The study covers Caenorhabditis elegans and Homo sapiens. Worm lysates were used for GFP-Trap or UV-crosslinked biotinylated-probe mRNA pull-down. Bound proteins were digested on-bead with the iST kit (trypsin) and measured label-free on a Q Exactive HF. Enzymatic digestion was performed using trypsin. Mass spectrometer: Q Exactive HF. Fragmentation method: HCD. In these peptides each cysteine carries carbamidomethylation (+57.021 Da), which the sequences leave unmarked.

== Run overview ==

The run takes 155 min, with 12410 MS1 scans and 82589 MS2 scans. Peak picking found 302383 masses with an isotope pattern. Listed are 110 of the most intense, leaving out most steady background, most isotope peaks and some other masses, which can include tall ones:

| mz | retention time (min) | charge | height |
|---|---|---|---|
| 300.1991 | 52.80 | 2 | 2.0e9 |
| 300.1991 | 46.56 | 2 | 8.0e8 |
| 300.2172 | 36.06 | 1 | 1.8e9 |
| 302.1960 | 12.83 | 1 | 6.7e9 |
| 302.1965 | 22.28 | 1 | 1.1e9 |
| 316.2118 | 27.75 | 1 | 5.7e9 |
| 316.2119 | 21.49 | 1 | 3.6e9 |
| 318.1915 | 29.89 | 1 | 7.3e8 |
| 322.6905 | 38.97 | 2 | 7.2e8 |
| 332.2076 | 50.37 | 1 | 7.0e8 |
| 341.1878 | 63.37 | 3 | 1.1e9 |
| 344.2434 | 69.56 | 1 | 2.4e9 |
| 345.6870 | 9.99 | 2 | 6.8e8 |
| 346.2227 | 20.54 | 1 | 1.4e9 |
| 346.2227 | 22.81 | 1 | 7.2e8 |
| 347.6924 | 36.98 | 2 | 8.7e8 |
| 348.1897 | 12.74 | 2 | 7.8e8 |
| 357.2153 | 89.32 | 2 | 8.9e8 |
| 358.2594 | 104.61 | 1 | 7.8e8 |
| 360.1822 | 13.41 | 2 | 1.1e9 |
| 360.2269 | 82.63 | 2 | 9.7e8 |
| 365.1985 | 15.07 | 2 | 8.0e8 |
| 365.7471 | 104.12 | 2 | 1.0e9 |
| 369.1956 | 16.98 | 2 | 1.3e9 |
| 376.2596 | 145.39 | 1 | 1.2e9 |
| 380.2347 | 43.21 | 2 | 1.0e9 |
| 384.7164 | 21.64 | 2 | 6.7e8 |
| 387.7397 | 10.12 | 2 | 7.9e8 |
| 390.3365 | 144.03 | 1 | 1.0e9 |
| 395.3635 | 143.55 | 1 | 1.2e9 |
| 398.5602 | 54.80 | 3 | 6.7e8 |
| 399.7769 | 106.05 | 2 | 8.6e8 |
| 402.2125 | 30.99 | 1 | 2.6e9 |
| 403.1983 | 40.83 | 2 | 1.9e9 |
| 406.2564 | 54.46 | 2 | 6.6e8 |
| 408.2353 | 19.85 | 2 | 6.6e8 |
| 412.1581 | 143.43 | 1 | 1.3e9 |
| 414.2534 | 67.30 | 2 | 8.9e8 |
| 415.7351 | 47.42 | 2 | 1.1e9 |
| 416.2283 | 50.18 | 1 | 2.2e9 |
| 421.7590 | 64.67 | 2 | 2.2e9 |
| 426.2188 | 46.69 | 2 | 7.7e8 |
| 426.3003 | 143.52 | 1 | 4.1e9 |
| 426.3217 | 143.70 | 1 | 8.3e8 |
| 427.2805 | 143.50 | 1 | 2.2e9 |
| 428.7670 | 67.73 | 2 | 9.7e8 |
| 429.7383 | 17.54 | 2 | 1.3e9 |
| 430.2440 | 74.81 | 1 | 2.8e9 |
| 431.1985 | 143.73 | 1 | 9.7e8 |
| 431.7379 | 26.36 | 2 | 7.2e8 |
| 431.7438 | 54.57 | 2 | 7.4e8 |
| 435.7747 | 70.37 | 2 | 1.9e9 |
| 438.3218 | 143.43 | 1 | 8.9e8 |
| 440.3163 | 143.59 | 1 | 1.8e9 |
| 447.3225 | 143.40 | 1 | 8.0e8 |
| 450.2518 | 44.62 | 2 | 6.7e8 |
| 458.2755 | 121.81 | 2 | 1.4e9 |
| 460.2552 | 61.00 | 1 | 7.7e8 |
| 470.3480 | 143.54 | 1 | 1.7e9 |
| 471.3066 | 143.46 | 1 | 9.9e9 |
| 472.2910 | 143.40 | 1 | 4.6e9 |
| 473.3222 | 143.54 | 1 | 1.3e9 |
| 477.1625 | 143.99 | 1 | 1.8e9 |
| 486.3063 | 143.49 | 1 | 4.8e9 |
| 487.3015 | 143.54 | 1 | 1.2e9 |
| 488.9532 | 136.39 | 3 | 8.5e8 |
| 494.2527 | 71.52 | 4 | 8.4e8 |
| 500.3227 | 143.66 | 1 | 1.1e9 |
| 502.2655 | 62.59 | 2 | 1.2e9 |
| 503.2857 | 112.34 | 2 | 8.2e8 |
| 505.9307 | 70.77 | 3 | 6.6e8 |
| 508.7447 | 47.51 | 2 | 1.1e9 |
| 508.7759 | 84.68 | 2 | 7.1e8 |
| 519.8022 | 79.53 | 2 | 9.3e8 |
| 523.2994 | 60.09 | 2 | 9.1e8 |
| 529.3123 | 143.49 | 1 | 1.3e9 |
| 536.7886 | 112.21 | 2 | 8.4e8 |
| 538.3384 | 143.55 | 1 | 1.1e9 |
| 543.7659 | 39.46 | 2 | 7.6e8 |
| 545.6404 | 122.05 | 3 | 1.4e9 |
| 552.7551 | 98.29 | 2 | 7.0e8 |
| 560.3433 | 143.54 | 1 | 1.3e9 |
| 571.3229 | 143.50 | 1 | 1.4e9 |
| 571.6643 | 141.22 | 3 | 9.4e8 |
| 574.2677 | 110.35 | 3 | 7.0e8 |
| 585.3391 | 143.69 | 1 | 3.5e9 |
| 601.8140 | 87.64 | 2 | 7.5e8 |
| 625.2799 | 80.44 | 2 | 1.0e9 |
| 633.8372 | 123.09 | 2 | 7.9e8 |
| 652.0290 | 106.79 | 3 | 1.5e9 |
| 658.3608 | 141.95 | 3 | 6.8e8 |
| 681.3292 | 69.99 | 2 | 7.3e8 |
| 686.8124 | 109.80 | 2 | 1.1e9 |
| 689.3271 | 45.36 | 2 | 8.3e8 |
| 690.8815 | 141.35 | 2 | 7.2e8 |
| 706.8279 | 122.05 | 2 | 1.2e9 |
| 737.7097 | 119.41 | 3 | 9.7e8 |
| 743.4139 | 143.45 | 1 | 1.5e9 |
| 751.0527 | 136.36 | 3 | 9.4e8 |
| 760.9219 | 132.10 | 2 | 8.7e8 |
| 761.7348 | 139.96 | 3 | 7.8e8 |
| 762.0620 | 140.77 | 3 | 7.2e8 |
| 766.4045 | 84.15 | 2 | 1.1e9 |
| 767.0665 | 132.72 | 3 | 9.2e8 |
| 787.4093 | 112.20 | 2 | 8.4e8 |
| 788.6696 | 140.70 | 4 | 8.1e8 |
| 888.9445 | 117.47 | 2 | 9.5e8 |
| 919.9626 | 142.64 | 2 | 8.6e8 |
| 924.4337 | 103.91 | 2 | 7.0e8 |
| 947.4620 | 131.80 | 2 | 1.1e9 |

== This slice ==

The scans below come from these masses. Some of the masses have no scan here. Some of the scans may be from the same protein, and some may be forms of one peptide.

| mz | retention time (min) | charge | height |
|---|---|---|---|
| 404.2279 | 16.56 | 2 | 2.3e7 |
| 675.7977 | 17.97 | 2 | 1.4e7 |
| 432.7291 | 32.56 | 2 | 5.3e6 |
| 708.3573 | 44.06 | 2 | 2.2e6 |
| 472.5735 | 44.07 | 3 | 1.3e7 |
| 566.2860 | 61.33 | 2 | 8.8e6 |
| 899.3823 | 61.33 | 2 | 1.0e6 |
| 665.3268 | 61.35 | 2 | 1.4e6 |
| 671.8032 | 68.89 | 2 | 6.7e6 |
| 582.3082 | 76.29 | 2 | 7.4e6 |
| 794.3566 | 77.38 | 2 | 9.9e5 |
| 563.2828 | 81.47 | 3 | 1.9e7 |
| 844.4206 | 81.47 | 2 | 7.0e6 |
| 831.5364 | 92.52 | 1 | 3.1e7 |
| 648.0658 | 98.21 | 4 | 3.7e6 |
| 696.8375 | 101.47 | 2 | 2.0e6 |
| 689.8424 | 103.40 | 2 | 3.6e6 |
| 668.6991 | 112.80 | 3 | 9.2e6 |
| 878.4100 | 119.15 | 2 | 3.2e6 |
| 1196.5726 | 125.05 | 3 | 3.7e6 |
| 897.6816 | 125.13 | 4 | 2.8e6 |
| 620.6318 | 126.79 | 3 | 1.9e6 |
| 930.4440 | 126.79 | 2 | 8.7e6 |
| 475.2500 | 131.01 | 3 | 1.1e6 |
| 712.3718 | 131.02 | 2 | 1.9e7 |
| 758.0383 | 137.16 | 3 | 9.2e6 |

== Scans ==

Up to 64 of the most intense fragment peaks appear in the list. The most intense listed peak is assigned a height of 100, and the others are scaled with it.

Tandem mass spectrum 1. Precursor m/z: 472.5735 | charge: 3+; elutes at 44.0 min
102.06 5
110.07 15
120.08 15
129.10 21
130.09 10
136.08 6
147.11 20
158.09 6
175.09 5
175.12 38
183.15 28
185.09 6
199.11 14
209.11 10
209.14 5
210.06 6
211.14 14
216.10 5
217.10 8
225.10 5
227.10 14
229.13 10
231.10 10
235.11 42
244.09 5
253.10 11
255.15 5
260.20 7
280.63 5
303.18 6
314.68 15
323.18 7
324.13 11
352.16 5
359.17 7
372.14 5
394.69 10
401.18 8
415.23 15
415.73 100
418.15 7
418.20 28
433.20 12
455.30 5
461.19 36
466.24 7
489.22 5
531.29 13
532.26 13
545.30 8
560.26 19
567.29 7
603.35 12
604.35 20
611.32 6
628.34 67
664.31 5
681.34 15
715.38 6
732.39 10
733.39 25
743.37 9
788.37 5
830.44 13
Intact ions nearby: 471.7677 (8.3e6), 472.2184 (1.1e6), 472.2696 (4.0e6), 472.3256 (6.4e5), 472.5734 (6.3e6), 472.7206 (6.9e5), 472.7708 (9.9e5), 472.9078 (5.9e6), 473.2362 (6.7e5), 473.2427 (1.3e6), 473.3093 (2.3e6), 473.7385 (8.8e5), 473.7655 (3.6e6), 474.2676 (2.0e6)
Match: AHDHVIDPINER, almost certain, 99%
Source protein: Perilipin-1 homolog (plin-1, A8WHP8)
Marked peaks: 628.34 y5, 175.12 y1, 461.19 b4, 418.20 y3, 560.26 b5, 314.68 y5 2+, 110.07 H immonium, 531.29 y4, 532.26 a5, 433.20 a4, 324.13 b3, 209.11 b2, 231.10 b4 2+, 394.69 b7 2+, 743.37 y6, 401.18 y3-NH3, 158.09 y1-NH3, 611.32 y5-NH3, 280.63 b5 2+, 102.06 E immonium, 788.37 b7, 352.16 int. DHV, 489.22 int. HDHV

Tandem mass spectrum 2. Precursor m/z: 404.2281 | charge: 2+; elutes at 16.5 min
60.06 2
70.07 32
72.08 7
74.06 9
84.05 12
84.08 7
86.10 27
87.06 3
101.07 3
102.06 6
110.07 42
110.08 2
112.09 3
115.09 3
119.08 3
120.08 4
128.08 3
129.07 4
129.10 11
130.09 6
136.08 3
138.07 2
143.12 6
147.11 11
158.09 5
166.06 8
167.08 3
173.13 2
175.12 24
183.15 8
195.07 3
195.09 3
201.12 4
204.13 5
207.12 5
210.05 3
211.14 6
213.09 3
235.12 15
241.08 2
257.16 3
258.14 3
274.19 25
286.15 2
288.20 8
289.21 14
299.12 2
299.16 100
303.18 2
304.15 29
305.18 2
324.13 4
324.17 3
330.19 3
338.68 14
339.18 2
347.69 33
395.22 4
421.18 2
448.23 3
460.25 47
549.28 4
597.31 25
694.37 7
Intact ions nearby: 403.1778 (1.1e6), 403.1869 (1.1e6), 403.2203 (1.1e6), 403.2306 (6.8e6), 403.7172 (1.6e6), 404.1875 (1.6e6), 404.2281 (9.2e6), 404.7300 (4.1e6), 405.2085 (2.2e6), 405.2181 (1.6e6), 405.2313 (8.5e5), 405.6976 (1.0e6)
Match: LPHGEVR, more likely than not, 75%; or something else, less likely, 25%
Source protein: Vitellogenin-4 (vit-4, P18947) (or a close relative), if the peptide is right
Marked peaks: 299.16 y5 2+, 460.25 y4, 110.07 H immonium, 347.69 y6 2+, 70.07 P immonium, 86.10 L/I immonium, 597.31 y5, 274.19 y2, 175.12 y1, 235.12 int. PH, 338.68 y6-H2O 2+, 84.05 E-H2O immonium, 183.15 a2, 72.08 V immonium, 694.37 y6, 211.14 b2, 102.06 E immonium, 158.09 y1-NH3, 207.12 int. PH-CO, 395.22 p-H2O 2+, 324.13 int. HGE, 112.09 R-NH3 immonium, 257.16 y2-NH3, 195.09 int. HG, 330.19 b3-H2O, 339.18 y6-NH3 2+, 421.18 int. PHGE

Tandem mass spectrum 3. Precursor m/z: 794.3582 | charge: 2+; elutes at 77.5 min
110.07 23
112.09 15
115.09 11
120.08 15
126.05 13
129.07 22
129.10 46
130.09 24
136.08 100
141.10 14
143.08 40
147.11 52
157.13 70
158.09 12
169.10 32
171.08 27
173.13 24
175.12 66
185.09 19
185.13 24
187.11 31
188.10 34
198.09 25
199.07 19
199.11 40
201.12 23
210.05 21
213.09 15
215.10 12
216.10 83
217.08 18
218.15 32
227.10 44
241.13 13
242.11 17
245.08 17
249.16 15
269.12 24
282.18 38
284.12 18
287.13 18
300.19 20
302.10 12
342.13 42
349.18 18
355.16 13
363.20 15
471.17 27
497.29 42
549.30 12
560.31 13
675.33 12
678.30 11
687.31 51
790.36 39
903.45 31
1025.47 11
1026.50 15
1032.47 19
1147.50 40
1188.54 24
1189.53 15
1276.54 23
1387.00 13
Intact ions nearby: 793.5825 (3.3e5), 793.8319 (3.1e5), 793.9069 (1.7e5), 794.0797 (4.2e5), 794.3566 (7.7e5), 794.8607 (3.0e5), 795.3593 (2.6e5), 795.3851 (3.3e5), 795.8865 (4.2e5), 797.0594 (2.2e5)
Match: VDPEDELDDENVAK, almost certain, 99%
Source protein: Mediator of RNA polymerase II transcription subunit 17 (mdt-17, Q9NAL4)
Marked peaks: 147.11 y1, 687.31 y12 2+, 129.10 y1-H2O, 342.13 int. DPE, 1147.50 y10, 790.36 y7, 218.15 y2, 187.11 a2, 903.45 y8, 471.17 int. PEDE, 130.09 y1-NH3, 201.12 y2-NH3, 1276.54 y11, 300.19 y3-NH3, 1032.47 y9, 560.31 y5, 215.10 b2, 675.33 y6, 678.30 y12-H2O 2+

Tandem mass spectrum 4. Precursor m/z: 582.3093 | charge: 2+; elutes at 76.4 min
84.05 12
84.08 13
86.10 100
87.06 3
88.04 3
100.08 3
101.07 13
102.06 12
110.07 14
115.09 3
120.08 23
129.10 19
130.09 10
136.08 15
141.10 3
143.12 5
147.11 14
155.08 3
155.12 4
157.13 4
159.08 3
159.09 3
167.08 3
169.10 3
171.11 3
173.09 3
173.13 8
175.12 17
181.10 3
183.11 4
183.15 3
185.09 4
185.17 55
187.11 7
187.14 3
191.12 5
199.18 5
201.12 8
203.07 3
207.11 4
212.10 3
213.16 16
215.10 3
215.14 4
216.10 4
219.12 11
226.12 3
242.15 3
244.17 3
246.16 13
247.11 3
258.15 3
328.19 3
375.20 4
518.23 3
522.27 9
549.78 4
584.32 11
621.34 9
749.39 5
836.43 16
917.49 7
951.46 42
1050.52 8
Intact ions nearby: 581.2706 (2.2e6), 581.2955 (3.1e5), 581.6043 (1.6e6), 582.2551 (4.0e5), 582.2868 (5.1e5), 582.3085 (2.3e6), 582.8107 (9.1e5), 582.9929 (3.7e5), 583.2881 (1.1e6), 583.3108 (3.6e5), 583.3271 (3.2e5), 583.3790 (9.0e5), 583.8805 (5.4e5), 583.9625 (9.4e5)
Match: IVDSQVFEAR, almost certain, 99%
Source protein: PHD-type domain-containing protein (CELE_F53H1.4, O45075)
Marked peaks: 86.10 L/I immonium, 185.17 a2, 951.46 y8, 120.08 F immonium, 175.12 y1, 836.43 y7, 213.16 b2, 246.16 y2, 101.07 Q immonium, 84.05 E-H2O immonium, 102.06 E immonium, 522.27 y4, 621.34 y5, 1050.52 y9, 187.11 int. VD-CO, 749.39 y6, 216.10 int. SQ, 375.20 y3, 215.10 int. VD, 203.07 int. DS, 88.04 D immonium, 328.19 b3

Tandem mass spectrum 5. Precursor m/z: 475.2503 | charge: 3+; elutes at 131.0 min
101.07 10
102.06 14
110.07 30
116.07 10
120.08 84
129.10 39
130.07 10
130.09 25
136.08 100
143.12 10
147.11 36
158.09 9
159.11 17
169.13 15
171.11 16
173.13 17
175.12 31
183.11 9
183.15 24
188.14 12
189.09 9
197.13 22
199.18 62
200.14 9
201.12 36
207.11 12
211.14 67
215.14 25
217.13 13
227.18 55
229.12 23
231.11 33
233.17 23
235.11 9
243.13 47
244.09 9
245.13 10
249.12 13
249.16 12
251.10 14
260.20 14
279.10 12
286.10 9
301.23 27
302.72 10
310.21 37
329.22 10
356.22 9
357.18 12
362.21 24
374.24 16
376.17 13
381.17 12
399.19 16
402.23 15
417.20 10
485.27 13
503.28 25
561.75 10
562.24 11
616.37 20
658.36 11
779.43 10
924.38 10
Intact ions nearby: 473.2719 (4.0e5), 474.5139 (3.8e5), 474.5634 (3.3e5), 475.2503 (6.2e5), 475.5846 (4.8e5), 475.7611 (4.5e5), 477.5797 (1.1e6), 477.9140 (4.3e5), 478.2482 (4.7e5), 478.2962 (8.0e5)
Match: IDSTIDYLENLK, almost certain, 99%
Source protein: Perilipin-1 homolog (plin-1, A8WHP8)
Marked peaks: 136.08 Y immonium, 129.10 y1-H2O, 201.12 a2, 147.11 y1, 503.28 y4, 130.09 y1-NH3, 229.12 b2, 616.37 y5, 399.19 b4-H2O, 374.24 y3, 260.20 y2, 102.06 E immonium, 485.27 y4-H2O, 357.18 int. LEN, 417.20 b4, 779.43 y6

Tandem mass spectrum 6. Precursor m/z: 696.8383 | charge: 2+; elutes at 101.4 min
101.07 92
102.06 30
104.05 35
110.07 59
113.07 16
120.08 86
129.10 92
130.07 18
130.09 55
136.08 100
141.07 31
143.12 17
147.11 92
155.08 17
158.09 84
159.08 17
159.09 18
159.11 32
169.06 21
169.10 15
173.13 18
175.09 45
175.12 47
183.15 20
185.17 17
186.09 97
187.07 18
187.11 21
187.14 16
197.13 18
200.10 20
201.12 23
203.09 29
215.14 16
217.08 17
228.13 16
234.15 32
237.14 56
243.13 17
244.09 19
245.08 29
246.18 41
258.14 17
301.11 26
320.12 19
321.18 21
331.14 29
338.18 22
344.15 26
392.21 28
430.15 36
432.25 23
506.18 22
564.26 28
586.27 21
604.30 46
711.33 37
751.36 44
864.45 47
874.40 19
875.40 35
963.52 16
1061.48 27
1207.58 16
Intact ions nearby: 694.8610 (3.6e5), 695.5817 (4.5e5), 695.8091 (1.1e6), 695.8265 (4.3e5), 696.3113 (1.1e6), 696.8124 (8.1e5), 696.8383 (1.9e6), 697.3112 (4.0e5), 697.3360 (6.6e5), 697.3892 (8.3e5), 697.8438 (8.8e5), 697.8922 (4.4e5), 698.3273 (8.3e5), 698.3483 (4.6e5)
Match: NADEVLFGDADVK, almost certain, 99%
Source protein: DUF1080 domain-containing protein (pqn-52, H2L044)
Marked peaks: 186.09 b2, 129.10 y1-H2O, 147.11 y1, 120.08 F immonium, 158.09 a2, 130.09 y1-NH3, 864.45 y8, 604.30 y6, 751.36 y7, 246.18 y2, 430.15 b4, 102.06 E immonium, 301.11 b3, 344.15 int. DEV, 432.25 y4, 169.06 b2-NH3, 320.12 int. FGD, 244.09 int. GDA, 963.52 y9, 1207.58 y11

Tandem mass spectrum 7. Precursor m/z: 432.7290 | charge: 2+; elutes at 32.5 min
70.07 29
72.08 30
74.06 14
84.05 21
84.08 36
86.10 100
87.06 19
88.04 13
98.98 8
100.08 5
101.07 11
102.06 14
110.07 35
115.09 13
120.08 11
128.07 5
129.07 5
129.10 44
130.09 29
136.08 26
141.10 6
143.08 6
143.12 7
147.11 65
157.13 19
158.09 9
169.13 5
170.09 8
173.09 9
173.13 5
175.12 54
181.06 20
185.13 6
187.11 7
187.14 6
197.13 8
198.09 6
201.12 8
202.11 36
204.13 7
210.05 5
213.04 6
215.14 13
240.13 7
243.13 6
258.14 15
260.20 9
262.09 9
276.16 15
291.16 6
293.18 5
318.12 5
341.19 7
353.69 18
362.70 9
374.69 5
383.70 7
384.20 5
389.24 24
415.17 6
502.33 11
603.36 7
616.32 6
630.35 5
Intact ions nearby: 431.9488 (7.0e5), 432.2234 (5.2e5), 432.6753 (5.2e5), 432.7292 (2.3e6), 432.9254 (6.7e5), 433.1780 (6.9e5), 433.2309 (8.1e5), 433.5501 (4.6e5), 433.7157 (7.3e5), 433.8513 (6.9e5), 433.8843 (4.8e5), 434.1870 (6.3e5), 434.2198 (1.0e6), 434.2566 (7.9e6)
Match: NM[Oxidation]TILEK, more likely than not, 80%; or something else, less likely, 20%
Marked peaks: 86.10 L/I immonium, 147.11 y1, 129.10 y1-H2O, 84.08 K-NH3 immonium, 130.09 y1-NH3, 389.24 y3, 84.05 E-H2O immonium, 87.06 a1, 258.14 y2-H2O, 276.16 y2, 102.06 E immonium, 74.06 T immonium, 502.33 y4, 262.09 b2, 198.09 b2-CH4SO, 293.18 y5-H2O 2+

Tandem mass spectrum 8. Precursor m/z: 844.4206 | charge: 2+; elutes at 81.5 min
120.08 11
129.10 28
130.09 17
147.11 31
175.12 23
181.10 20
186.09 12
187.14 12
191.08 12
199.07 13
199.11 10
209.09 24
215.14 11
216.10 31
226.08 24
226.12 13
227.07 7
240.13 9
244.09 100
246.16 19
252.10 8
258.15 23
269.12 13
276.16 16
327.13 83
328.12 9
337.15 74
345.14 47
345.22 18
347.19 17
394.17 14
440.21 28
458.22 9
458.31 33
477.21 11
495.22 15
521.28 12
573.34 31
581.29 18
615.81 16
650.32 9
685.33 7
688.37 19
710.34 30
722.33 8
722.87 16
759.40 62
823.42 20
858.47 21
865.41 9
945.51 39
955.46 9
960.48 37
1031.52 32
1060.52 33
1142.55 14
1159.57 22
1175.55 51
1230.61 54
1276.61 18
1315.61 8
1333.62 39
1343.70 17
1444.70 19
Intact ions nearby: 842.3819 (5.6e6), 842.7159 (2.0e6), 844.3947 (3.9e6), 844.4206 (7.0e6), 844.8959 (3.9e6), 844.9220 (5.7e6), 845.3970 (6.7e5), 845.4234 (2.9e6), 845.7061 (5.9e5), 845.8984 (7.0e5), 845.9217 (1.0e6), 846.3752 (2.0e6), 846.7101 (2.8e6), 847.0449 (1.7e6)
Match: NETIAQAHIESFAEK, almost certain, 99%
Source protein: Vacuolar protein sorting-associated protein VTA1 homolog (CELE_T23G11.7, O45812)
Marked peaks: 244.09 b2, 327.13 b3-H2O, 1230.61 y11, 345.14 b3, 960.48 y8, 1031.52 y9, 216.10 a2, 147.11 y1, 710.34 y6, 129.10 y1-H2O, 440.21 b4-H2O, 226.08 b2-H2O, 258.15 y2-H2O, 1159.57 y10, 823.42 y7, 581.29 y5, 347.19 y3, 130.09 y1-NH3, 1343.70 y12, 615.81 y11 2+, 722.87 y13 2+, 276.16 y2, 1142.55 y10-NH3, 187.14 int. TI-CO, 120.08 F immonium, 215.14 int. TI, 458.22 b4, 328.12 b3-NH3, 865.41 b8, 227.07 b2-NH3
Probably mixed in: EPQGTDDSVADDIVAR, charge 2, m/z 844.40; its peaks: 175.12 y1, 246.16 y2, 458.31 y4, 573.34 y5, 688.37 y6, 759.40 y7, 858.47 y8, 945.51 y9, 1060.52 y10, 1175.55 y11, 1276.61 y12, 1333.62 y13

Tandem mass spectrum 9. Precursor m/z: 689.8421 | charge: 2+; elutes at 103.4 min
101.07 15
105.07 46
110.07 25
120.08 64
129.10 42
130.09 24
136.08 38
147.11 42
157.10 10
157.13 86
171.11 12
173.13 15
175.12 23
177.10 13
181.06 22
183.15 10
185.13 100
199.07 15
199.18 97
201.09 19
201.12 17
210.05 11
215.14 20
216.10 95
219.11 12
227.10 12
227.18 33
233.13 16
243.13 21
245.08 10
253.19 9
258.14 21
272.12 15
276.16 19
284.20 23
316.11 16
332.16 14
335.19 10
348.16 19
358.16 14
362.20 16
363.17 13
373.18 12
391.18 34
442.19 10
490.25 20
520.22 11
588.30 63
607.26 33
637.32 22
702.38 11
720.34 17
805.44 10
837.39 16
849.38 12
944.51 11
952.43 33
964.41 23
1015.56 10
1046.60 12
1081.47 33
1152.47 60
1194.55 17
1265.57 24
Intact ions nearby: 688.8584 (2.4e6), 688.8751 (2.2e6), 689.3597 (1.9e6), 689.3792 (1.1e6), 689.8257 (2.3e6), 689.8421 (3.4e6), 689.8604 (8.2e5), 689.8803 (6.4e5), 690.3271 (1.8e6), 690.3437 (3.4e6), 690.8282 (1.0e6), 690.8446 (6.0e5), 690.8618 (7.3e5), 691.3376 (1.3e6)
Match: IAIEDAEFVDEK, almost certain, 99%
Source protein: PHD-type domain-containing protein (CELE_F53H1.4, O45075)
Marked peaks: 185.13 b2, 157.13 a2, 120.08 F immonium, 147.11 y1, 129.10 y1-H2O, 391.18 y3, 1081.47 y9, 952.43 y8, 130.09 y1-NH3, 637.32 y5, 258.14 y2-H2O, 490.25 y4, 276.16 y2, 348.16 int. AEF, 1194.55 y10, 837.39 y7, 316.11 int. EDA, 358.16 int. IED, 373.18 y3-H2O

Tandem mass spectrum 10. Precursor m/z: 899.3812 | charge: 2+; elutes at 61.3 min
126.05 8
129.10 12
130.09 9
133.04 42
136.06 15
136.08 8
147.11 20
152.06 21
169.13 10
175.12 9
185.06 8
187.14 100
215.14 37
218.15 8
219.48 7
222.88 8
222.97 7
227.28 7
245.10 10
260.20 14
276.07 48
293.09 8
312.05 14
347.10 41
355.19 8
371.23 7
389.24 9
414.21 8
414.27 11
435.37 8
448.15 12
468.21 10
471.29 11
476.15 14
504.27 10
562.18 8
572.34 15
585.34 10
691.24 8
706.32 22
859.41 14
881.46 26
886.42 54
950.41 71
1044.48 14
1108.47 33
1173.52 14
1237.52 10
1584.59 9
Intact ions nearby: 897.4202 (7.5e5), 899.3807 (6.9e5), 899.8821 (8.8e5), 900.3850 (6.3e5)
Match: TICDAEGTPM[Oxidation]SDDELK, almost certain, 99%
Source protein: Replication factor C subunit 4 (rfc-4, P53016)
Marked peaks: 187.14 a2, 950.41 y8, 886.42 y8-CH4SO, 133.04 C(cam) immonium, 347.10 int. CDA, 215.14 b2, 1108.47 y10, 706.32 y6, 147.11 y1, 476.15 int. CDAE, 1044.48 y10-CH4SO, 260.20 y2, 129.10 y1-H2O, 504.27 y4, 1237.52 y11, 130.09 y1-NH3, 389.24 y3, 562.18 int. PM[Oxidation]SDD, 371.23 y3-H2O

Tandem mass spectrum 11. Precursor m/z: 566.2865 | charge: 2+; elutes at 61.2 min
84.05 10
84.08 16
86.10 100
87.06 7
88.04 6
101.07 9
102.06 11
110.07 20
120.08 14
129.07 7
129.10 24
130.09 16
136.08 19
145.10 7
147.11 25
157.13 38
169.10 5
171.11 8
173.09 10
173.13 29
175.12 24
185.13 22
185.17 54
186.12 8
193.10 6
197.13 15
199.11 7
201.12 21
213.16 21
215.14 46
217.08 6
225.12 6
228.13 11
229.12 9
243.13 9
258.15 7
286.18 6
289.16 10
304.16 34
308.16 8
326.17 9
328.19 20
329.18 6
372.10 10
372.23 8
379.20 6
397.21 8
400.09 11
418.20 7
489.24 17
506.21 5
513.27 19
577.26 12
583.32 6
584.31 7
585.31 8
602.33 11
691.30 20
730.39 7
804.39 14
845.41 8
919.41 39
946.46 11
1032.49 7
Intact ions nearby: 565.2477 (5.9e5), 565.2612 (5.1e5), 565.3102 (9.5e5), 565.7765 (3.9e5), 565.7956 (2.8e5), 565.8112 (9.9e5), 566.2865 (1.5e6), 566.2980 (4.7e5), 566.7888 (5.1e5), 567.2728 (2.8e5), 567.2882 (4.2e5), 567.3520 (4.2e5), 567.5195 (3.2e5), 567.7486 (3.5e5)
Match: VLDLNASDER, almost certain, 99%
Source protein: Replication factor C subunit 4 (rfc-4, P53016)
Marked peaks: 86.10 L/I immonium, 185.17 a2, 919.41 y8, 304.16 y2, 175.12 y1, 213.16 b2, 691.30 y6, 328.19 b3, 804.39 y7, 577.26 y5, 102.06 E immonium, 84.05 E-H2O immonium, 87.06 N immonium, 1032.49 y9, 88.04 D immonium

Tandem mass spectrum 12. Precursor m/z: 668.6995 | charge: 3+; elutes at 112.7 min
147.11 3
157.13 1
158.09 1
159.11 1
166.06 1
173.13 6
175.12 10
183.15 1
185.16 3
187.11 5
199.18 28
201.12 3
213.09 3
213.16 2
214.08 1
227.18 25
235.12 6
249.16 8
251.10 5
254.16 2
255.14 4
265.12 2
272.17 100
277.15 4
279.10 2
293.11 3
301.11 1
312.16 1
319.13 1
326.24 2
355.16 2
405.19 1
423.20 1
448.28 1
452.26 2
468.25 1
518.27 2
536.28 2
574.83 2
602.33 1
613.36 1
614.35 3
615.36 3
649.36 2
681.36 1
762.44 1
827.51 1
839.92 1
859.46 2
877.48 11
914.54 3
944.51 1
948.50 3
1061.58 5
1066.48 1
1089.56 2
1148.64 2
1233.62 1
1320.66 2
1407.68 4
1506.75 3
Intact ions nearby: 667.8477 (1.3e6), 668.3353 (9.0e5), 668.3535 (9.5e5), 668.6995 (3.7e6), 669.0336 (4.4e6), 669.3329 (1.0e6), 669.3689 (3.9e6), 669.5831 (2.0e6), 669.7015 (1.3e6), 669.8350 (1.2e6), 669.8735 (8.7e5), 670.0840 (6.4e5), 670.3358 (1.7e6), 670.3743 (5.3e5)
Match: LLVSSGSPDPHSTIIIDPR, highly likely, 90%
Source protein: Pre-rRNA-processing protein pro-1 (pro-1, Q22006)
Marked peaks: 272.17 y2, 199.18 a2, 227.18 b2, 175.12 y1, 235.12 int. PH, 187.11 int. VS, 255.14 y2-NH3, 914.54 y8, 213.09 int. PD, 185.16 int. LV-CO, 536.28 int. PHSTI, 1148.64 y10, 254.16 y2-H2O, 649.36 int. PHSTII, 326.24 b3, 574.83 y10 2+, 213.16 int. LV, 839.92 y16 2+, 319.13 int. SSGS, 613.36 y5, 423.20 int. PHST, 159.11 int. VS-CO, 158.09 y1-NH3

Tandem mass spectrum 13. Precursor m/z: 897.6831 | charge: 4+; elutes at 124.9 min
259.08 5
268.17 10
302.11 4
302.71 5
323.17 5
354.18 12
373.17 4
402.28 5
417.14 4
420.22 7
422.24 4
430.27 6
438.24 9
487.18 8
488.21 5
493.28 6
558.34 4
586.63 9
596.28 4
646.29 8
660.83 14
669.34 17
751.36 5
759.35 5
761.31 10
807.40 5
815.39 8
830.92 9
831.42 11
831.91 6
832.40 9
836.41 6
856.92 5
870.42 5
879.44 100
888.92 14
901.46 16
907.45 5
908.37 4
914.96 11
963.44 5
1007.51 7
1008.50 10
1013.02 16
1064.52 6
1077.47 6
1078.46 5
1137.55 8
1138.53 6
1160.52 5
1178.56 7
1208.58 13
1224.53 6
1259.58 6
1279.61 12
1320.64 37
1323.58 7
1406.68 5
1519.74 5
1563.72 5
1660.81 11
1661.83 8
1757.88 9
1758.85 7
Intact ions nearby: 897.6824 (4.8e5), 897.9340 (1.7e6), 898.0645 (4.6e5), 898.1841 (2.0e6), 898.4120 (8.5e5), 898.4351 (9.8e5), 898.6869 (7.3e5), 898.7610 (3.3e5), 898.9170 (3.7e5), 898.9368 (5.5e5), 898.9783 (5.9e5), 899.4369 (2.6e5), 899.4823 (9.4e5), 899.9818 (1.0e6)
Match: NQPQQYEDFSTPQPVAPPGSVPTDEEFAEVRK, highly likely, 90%
Source protein: Vacuolar protein sorting-associated protein VTA1 homolog (CELE_T23G11.7, O45812)
Marked peaks: 879.44 y16 2+, 1320.64 y11, 1013.02 y19 2+, 660.83 y11 2+, 354.18 int. QPQ, 1660.81 y15, 831.42 y15 2+ isotope, 914.96 y17 2+, 761.31 int. PQQYED, 268.17 int. PVA, 586.63 y16 3+, 830.92 y15 2+, 1757.88 y16, 438.24 int. PPGSV, 1007.51 y8, 493.28 int. PQPVA, 402.28 y3, 323.17 int. PQP, 759.35 b6, 1406.68 y26-NH3 2+, 422.24 int. PQPV, 596.28 b5
Probably mixed in: VDDWAAETATWTAETK, charge 2, m/z 897.91; its peaks: 836.41 y7, 907.45 y8, 1008.50 y9, 1137.55 y10, 1208.58 y11

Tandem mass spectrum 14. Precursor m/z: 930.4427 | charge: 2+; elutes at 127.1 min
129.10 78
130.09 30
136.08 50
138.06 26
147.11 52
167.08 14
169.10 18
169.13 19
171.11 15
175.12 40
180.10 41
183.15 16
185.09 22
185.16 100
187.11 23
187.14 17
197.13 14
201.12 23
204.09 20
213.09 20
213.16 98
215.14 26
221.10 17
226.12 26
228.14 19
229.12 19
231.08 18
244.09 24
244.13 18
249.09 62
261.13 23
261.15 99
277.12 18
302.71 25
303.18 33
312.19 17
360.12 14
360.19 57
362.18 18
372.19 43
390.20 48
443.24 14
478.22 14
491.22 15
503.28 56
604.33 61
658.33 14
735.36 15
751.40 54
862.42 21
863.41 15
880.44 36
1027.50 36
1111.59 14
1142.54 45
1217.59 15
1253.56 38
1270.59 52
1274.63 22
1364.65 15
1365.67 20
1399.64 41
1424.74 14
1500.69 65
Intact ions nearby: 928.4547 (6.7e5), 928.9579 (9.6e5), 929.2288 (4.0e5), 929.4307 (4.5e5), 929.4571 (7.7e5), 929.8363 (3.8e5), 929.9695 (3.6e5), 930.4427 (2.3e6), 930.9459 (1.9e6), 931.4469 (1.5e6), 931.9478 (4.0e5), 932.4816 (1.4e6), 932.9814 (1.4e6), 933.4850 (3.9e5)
Match: VLM[Oxidation]TEQDFEFTLENK, almost certain, 99%
Source protein: Vitellogenin-4 (vit-4, P18947) (or a close relative)
Marked peaks: 185.16 a2, 261.15 y2, 213.16 b2, 129.10 y1-H2O, 1500.69 y12, 249.09 int. M[Oxidation]T, 604.33 y5, 360.19 b3, 503.28 y4, 751.40 y6, 1270.59 y10, 147.11 y1, 390.20 y3, 1142.54 y9, 372.19 y3-H2O, 1399.64 y11, 1253.56 y10-NH3, 1027.50 y8, 880.44 y7, 130.09 y1-NH3, 215.14 int. TL, 244.09 int. QD, 261.13 int. LM[Oxidation], 862.42 y7-H2O, 244.13 y2-NH3, 231.08 int. M[Oxidation]T-H2O, 362.18 int. LM[Oxidation]T, 277.12 int. FE, 187.14 int. TL-CO, 221.10 int. M[Oxidation]T-CO, 863.41 y7-NH3, 491.22 int. LM[Oxidation]TE, 443.24 b4-H2O, 197.13 int. TL-H2O

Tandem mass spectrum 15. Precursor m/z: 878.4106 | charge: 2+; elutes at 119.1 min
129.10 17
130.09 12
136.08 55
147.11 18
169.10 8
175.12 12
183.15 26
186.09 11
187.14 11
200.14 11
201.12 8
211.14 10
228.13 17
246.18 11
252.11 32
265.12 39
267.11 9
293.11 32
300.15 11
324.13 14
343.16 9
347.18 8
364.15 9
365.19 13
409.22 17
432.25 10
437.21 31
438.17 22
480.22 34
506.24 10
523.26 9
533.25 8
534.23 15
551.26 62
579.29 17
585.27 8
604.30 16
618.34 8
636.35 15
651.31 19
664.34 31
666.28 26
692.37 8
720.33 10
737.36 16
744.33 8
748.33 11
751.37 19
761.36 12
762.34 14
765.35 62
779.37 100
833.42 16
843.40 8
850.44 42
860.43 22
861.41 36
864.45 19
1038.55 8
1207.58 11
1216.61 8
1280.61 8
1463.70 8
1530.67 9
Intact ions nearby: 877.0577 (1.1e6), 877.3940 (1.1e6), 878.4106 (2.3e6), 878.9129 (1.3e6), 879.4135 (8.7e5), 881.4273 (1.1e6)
Against scan 6, the neutral mass is about 363.14 Da heavier. Shared peaks include scan 6's y1, y2, y4, y6, y7, y8 and y11.
Match: YEANADEVLFGDADVK, almost certain, 99%
Source protein: DUF1080 domain-containing protein (pqn-52, H2L044)
Marked peaks: 136.08 Y immonium, 265.12 a2, 293.11 b2, 751.37 y7, 864.45 y8, 147.11 y1, 129.10 y1-H2O, 604.30 y6, 130.09 y1-NH3, 246.18 y2, 1207.58 y11, 432.25 y4, 364.15 b3, 1463.70 y14

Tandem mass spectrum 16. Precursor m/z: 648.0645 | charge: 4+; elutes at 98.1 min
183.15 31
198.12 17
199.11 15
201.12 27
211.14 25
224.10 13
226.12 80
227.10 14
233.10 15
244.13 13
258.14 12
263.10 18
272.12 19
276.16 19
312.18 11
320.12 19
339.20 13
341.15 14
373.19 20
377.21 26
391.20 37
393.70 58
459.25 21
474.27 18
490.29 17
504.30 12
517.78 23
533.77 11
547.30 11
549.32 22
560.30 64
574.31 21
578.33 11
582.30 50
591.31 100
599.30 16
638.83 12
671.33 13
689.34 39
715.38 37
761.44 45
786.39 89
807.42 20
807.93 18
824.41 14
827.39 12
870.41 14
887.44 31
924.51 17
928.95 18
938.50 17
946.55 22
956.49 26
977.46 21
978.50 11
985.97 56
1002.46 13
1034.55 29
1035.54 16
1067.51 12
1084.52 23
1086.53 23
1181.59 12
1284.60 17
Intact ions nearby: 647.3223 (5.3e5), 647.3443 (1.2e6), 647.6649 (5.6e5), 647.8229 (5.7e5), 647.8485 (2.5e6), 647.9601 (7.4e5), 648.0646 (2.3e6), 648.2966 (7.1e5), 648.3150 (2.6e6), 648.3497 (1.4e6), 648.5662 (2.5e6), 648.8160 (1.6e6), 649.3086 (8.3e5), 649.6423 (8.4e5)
Match: FN[Deamidated]GVSINNEQRVEVDTPETFHR, highly likely, 95%
Source protein: DUF1080 domain-containing protein (pqn-52, H2L044)
Marked peaks: 786.39 y6, 226.12 int. GVS-H2O, 560.30 y4, 393.70 y6 2+, 985.97 y16 2+, 689.34 y5, 887.44 y7, 1084.52 y9-NH3, 459.25 y3, 977.46 y16-NH3 2+, 807.42 y13 2+, 272.12 int. N[Deamidated]GV, 320.12 b3, 263.10 b2, 928.95 y15 2+, 870.41 y7-NH3, 244.13 int. GVS, 1002.46 y8, 671.33 y5-H2O, 312.18 y2

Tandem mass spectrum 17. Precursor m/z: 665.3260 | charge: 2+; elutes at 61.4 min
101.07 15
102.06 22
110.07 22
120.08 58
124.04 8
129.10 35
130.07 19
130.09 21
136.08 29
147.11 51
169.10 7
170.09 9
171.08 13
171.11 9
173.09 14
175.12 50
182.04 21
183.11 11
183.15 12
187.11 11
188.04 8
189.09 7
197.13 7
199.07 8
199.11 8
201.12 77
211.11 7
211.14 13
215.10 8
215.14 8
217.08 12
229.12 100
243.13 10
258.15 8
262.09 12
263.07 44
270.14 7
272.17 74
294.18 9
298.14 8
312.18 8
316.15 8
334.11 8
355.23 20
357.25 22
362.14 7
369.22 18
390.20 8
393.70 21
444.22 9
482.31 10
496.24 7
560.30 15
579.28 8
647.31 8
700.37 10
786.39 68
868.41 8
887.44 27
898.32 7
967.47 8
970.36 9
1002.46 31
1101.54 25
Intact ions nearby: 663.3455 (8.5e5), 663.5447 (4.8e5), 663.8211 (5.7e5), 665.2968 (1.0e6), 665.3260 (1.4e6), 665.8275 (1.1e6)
Against scan 16, the neutral mass is about 1259.59 Da lighter. Shared peaks include that scan's y2, y4, y6, y6 2+, y7 and y8.
Match: VEVDTPETFHR, almost certain, 99%
Source protein: DUF1080 domain-containing protein (pqn-52, H2L044)
Marked peaks: 229.12 b2, 201.12 a2, 786.39 y6, 120.08 F immonium, 175.12 y1, 1002.46 y8, 887.44 y7, 1101.54 y9, 110.07 H immonium, 102.06 E immonium, 393.70 y6 2+, 560.30 y4, 217.08 int. DT, 187.11 int. VD-CO, 171.11 int. TP-CO, 444.22 y7 2+, 199.07 int. DT-H2O, 316.15 int. VDT, 199.11 int. TP, 312.18 y2, 298.14 int. VDT-H2O, 215.10 int. VD, 211.11 b2-H2O, 189.09 int. DT-CO

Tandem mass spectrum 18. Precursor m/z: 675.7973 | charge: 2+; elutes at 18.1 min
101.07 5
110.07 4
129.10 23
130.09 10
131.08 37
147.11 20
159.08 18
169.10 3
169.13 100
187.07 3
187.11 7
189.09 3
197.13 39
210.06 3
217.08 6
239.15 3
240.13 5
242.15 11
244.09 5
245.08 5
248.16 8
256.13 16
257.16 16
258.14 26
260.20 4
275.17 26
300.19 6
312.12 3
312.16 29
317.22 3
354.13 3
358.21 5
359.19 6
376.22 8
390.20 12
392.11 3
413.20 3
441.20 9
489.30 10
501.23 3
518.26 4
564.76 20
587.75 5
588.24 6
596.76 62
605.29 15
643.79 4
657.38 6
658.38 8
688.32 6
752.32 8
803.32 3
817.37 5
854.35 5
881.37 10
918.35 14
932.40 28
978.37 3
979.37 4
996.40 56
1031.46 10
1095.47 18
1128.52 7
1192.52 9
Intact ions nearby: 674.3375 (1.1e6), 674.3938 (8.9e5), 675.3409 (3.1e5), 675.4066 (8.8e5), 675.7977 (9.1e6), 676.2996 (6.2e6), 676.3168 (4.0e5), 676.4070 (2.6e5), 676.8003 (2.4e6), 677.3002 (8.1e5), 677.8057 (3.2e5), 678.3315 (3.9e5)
Match: SAPVDEM[Oxidation]SQDQK, almost certain, 99%
Source protein: Vitellogenin-4 (vit-4, P18947) (or a close relative)
Marked peaks: 169.13 int. PV-CO, 596.76 y10 2+, 996.40 y8, 197.13 int. PV, 131.08 a2, 312.16 int. PVD, 932.40 y8-CH4SO, 275.17 y2, 258.14 y2-NH3, 129.10 y1-H2O, 147.11 y1, 564.76 y10-CH4SO 2+, 159.08 b2, 1095.47 y9, 256.13 b3, 257.16 y2-H2O, 605.29 y5, 390.20 y3, 1031.46 y9-CH4SO, 881.37 y7, 130.09 y1-NH3, 441.20 int. PVDE, 1192.52 y10, 752.32 y6, 1128.52 y10-CH4SO, 688.32 y6-CH4SO, 217.08 int. DE-CO, 817.37 y7-CH4SO, 587.75 y10-H2O 2+, 244.09 int. QD, 101.07 Q immonium, 245.08 int. DE, 643.79 p-CH4SO 2+, 518.26 y4, 979.37 y8-NH3, 392.11 int. DEM[Oxidation], 169.10 int. AP, 501.23 y4-NH3

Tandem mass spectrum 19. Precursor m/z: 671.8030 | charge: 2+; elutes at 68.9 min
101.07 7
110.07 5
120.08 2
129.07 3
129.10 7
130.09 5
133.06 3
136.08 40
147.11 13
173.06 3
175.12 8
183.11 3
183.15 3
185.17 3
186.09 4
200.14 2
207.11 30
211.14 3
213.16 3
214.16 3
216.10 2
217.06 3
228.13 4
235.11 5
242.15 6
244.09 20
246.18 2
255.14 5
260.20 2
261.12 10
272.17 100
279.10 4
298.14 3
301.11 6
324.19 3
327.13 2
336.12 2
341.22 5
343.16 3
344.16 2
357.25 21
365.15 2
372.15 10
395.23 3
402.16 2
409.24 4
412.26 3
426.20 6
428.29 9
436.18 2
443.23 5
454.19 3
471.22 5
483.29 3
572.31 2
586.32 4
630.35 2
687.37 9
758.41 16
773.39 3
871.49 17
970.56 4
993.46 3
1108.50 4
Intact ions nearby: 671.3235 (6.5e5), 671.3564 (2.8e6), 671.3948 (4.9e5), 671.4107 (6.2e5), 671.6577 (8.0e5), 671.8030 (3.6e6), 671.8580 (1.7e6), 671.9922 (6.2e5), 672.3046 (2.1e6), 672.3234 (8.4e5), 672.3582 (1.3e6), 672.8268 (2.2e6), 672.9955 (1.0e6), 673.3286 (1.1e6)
Match: AYDGYNSYYVK, highly likely, 95%
Source protein: Perilipin-1 homolog (plin-1, A8WHP8)
Marked peaks: 136.08 Y immonium, 207.11 a2, 147.11 y1, 129.10 y1-H2O, 130.09 y1-NH3, 235.11 b2, 1108.50 y9, 409.24 y3, 993.46 y8, 773.39 y6, 246.18 y2, 336.12 int. YDG, 572.31 y4, 365.15 int. YNS

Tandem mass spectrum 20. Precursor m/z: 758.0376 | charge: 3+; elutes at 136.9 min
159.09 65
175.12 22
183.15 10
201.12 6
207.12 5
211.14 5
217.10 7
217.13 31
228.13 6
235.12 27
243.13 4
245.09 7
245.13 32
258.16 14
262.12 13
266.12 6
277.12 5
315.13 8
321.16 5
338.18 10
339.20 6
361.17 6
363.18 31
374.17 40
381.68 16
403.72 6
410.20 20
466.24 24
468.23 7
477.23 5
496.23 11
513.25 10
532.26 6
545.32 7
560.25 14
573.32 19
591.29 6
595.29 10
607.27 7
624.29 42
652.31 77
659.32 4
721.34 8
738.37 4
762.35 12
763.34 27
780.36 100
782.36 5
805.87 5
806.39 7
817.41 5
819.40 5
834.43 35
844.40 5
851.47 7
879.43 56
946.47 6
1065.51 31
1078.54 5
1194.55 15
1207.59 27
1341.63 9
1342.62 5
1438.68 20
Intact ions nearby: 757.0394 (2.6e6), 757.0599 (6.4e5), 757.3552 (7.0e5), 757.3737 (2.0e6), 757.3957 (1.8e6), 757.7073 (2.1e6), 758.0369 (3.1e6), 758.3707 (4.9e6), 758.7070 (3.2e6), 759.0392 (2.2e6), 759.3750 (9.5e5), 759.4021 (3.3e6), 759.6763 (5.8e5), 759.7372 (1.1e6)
Match: FNPHQPIPFEWVQGEQYR, almost certain, 99%
Source protein: DUF1080 domain-containing protein (pqn-52, H2L044)
Marked peaks: 780.36 y6, 652.31 y5, 159.09 W immonium, 879.43 y7, 624.29 b5, 374.17 int. PFE, 834.43 b7, 245.13 int. PF, 1065.51 y8, 363.18 int. PHQ, 217.13 int. PF-CO, 763.34 y6-NH3, 1207.59 b10, 235.12 int. PH, 466.24 y3, 175.12 y1, 1438.68 y11, 573.32 int. PHQPI, 381.68 y6-H2O 2+, 1194.55 y9, 560.25 int. PFEW, 262.12 b2, 762.35 y6-H2O, 496.23 b4, 183.15 int. PI-CO, 595.29 y4, 338.18 y2, 1341.63 y10, 721.34 b6, 315.13 int. QGE, 607.27 b5-NH3, 468.23 a4, 245.09 b2-NH3, 361.17 b6 2+, 266.12 int. HQ, 228.13 int. VQ, 321.16 y2-NH3, 277.12 int. FE, 1078.54 b9, 207.12 int. PH-CO, 211.14 int. PI, 659.32 int. PFEWV

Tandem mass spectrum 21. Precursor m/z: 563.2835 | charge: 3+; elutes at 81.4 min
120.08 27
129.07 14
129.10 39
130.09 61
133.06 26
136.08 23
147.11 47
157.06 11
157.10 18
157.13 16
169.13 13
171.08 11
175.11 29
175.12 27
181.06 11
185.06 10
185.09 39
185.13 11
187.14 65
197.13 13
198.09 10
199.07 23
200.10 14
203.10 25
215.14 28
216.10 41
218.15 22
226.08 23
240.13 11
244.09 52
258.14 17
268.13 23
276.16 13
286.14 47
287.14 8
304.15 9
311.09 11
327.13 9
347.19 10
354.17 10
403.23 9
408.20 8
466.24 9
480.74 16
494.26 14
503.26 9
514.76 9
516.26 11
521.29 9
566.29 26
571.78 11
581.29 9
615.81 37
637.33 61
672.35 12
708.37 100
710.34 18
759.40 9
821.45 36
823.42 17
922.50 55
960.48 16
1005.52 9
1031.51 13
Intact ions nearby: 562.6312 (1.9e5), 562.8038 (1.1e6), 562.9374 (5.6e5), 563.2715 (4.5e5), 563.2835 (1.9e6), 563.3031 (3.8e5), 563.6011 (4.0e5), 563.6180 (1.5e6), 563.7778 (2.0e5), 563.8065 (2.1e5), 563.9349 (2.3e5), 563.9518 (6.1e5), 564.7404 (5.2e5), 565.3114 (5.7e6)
Same neutral mass as scan 8, in a different charge state and at about the same time. Shared peaks include that scan's y2, y3, y5, y6, y7, y8, y9 and y11 2+.
Match: NETIAQAHIESFAEK, almost certain, 99%
Source protein: Vacuolar protein sorting-associated protein VTA1 homolog (CELE_T23G11.7, O45812)
Marked peaks: 130.09 y1-NH3, 244.09 b2, 147.11 y1, 216.10 a2, 129.10 y1-H2O, 615.81 y11 2+, 120.08 F immonium, 226.08 b2-H2O, 710.34 y6, 823.42 y7, 258.14 y2-H2O, 960.48 y8, 480.74 y8 2+, 494.26 y4, 276.16 y2, 1031.51 y9, 672.35 y12 2+, 571.78 y10-NH3 2+, 516.26 y9 2+, 347.19 y3, 581.29 y5, 327.13 b3-H2O, 408.20 int. AQAH
Probably mixed in: TTTLAAYVER, charge 2, m/z 562.80; its peaks: 175.12 y1, 203.10 b2, 403.23 y3, 566.29 y4, 637.33 y5, 708.37 y6, 821.45 y7, 922.50 y8

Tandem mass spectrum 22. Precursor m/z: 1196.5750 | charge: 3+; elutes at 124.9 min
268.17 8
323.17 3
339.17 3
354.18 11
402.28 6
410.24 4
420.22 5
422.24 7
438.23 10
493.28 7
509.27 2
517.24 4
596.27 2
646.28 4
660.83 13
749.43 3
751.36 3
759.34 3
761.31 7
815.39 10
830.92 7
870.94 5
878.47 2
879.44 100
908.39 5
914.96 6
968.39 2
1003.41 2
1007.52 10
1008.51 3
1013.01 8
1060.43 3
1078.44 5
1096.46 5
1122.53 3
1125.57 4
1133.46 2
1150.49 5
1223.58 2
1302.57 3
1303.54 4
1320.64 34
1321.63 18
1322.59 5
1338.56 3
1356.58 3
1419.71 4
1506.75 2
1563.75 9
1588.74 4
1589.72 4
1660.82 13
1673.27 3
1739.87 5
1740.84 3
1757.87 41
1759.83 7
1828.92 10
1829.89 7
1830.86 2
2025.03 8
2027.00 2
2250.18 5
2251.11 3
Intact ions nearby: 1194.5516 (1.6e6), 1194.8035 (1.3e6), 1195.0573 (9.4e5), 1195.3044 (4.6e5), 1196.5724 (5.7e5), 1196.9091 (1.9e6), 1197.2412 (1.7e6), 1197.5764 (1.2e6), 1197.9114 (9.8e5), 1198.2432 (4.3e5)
Same neutral mass as scan 13, in a different charge state and at about the same time. Shared peaks include scan 13's y11, y11 2+, y15, y15 2+, y16, y16 2+, y17 2+ and y19 2+.
Match: NQPQQYEDFSTPQPVAPPGSVPTDEEFAEVRK, almost certain, 99%
Source protein: Vacuolar protein sorting-associated protein VTA1 homolog (CELE_T23G11.7, O45812)
Marked peaks: 879.44 y16 2+, 1757.87 y16, 1320.64 y11, 1660.82 y15, 660.83 y11 2+, 354.18 int. QPQ, 438.23 int. PPGSV, 1007.52 y8, 1828.92 y17, 1563.75 y14, 1013.01 y19 2+, 268.17 int. PVA, 2025.03 y19, 830.92 y15 2+, 422.24 int. PQPV, 493.28 int. PQPVA, 761.31 int. PQQYED, 402.28 y3, 914.96 y17 2+, 1150.49 b9, 870.94 y16-NH3 2+, 1739.87 y16-H2O, 646.28 int. PQQYE, 1125.57 y21 2+, 517.24 int. PQQY, 1419.71 y12, 339.17 int. PPGS, 749.43 y6, 1122.53 y9, 1740.84 y16-NH3, 759.34 b6, 1338.56 b11, 323.17 int. PQP, 1003.41 b8, 596.27 b5, 1830.86 b16, 1223.58 y10, 1133.46 b9-NH3, 878.47 y7, 1506.75 y13

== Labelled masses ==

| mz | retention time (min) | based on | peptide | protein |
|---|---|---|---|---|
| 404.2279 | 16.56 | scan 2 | LPHGEVR (uncertain) | vit-4 (or a close relative), if the peptide is right |
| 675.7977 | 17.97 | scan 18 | SAPVDEM[Oxidation]SQDQK | vit-4 (or a close relative) |
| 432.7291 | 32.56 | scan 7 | NM[Oxidation]TILEK (uncertain) | - |
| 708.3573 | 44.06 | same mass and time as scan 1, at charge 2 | AHDHVIDPINER | plin-1 |
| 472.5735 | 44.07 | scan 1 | AHDHVIDPINER | plin-1 |
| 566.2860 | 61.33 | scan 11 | VLDLNASDER | rfc-4 |
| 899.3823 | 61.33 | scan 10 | TICDAEGTPM[Oxidation]SDDELK | rfc-4 |
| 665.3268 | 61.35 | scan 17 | VEVDTPETFHR | pqn-52 |
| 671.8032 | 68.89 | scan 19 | AYDGYNSYYVK | plin-1 |
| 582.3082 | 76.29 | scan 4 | IVDSQVFEAR | PHD-type domain-containing protein (O45075) |
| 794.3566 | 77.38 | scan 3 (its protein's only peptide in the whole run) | VDPEDELDDENVAK | mdt-17 (rests on one peptide) |
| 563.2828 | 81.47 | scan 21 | NETIAQAHIESFAEK | Vacuolar protein sorting-associated protein VTA1 homolog (O45812) |
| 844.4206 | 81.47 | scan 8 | NETIAQAHIESFAEK | Vacuolar protein sorting-associated protein VTA1 homolog (O45812) |
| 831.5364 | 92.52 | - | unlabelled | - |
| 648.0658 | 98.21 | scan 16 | FN[Deamidated]GVSINNEQRVEVDTPETFHR | pqn-52 |
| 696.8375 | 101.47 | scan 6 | NADEVLFGDADVK | pqn-52 |
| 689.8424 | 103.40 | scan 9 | IAIEDAEFVDEK | PHD-type domain-containing protein (O45075) |
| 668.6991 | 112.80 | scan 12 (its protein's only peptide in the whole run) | LLVSSGSPDPHSTIIIDPR | pro-1 (rests on one peptide) |
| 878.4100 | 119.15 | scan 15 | YEANADEVLFGDADVK | pqn-52 |
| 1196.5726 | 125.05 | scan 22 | NQPQQYEDFSTPQPVAPPGSVPTDEEFAEVRK | Vacuolar protein sorting-associated protein VTA1 homolog (O45812) |
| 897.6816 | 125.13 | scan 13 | NQPQQYEDFSTPQPVAPPGSVPTDEEFAEVRK | Vacuolar protein sorting-associated protein VTA1 homolog (O45812) |
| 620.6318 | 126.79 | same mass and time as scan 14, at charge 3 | VLM[Oxidation]TEQDFEFTLENK | vit-4 (or a close relative) |
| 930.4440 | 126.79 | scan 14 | VLM[Oxidation]TEQDFEFTLENK | vit-4 (or a close relative) |
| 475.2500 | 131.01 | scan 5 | IDSTIDYLENLK | plin-1 |
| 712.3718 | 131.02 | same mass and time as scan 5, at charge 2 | IDSTIDYLENLK | plin-1 |
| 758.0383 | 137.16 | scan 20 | FNPHQPIPFEWVQGEQYR | pqn-52 |

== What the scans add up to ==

- Scans 1, 5 and 19: 3 peptides of Perilipin-1 homolog (plin-1, A8WHP8). These scans cover residues 69-79, 235-246 and 336-347 of its 418 residues.
- Scans 4 and 9: 2 peptides of PHD-type domain-containing protein (CELE_F53H1.4, O45075). These scans cover residues 137-148 and 951-960 of its 1275 residues.
- Scans 6, 15, 16, 17 and 20: 5 peptides of DUF1080 domain-containing protein (pqn-52, H2L044). These scans cover residues 153-170, 185-200 and 204-225 of its 252 residues.
- Scans 8, 13, 21 and 22: 2 peptides of Vacuolar protein sorting-associated protein VTA1 homolog (CELE_T23G11.7, O45812). These scans cover residues 77-91 and 250-281 of its 312 residues.
- Scans 10 and 11: 2 peptides of Replication factor C subunit 4 (rfc-4, P53016). These scans cover residues 82-91 and 188-203 of its 334 residues.
- Scans 14 and 18: 2 peptides of Vitellogenin-4 (vit-4, P18947). These scans cover residues 149-160 and 1000-1014 of its 1603 residues. Each could also come from a close relative. Scan 2 may belong here too.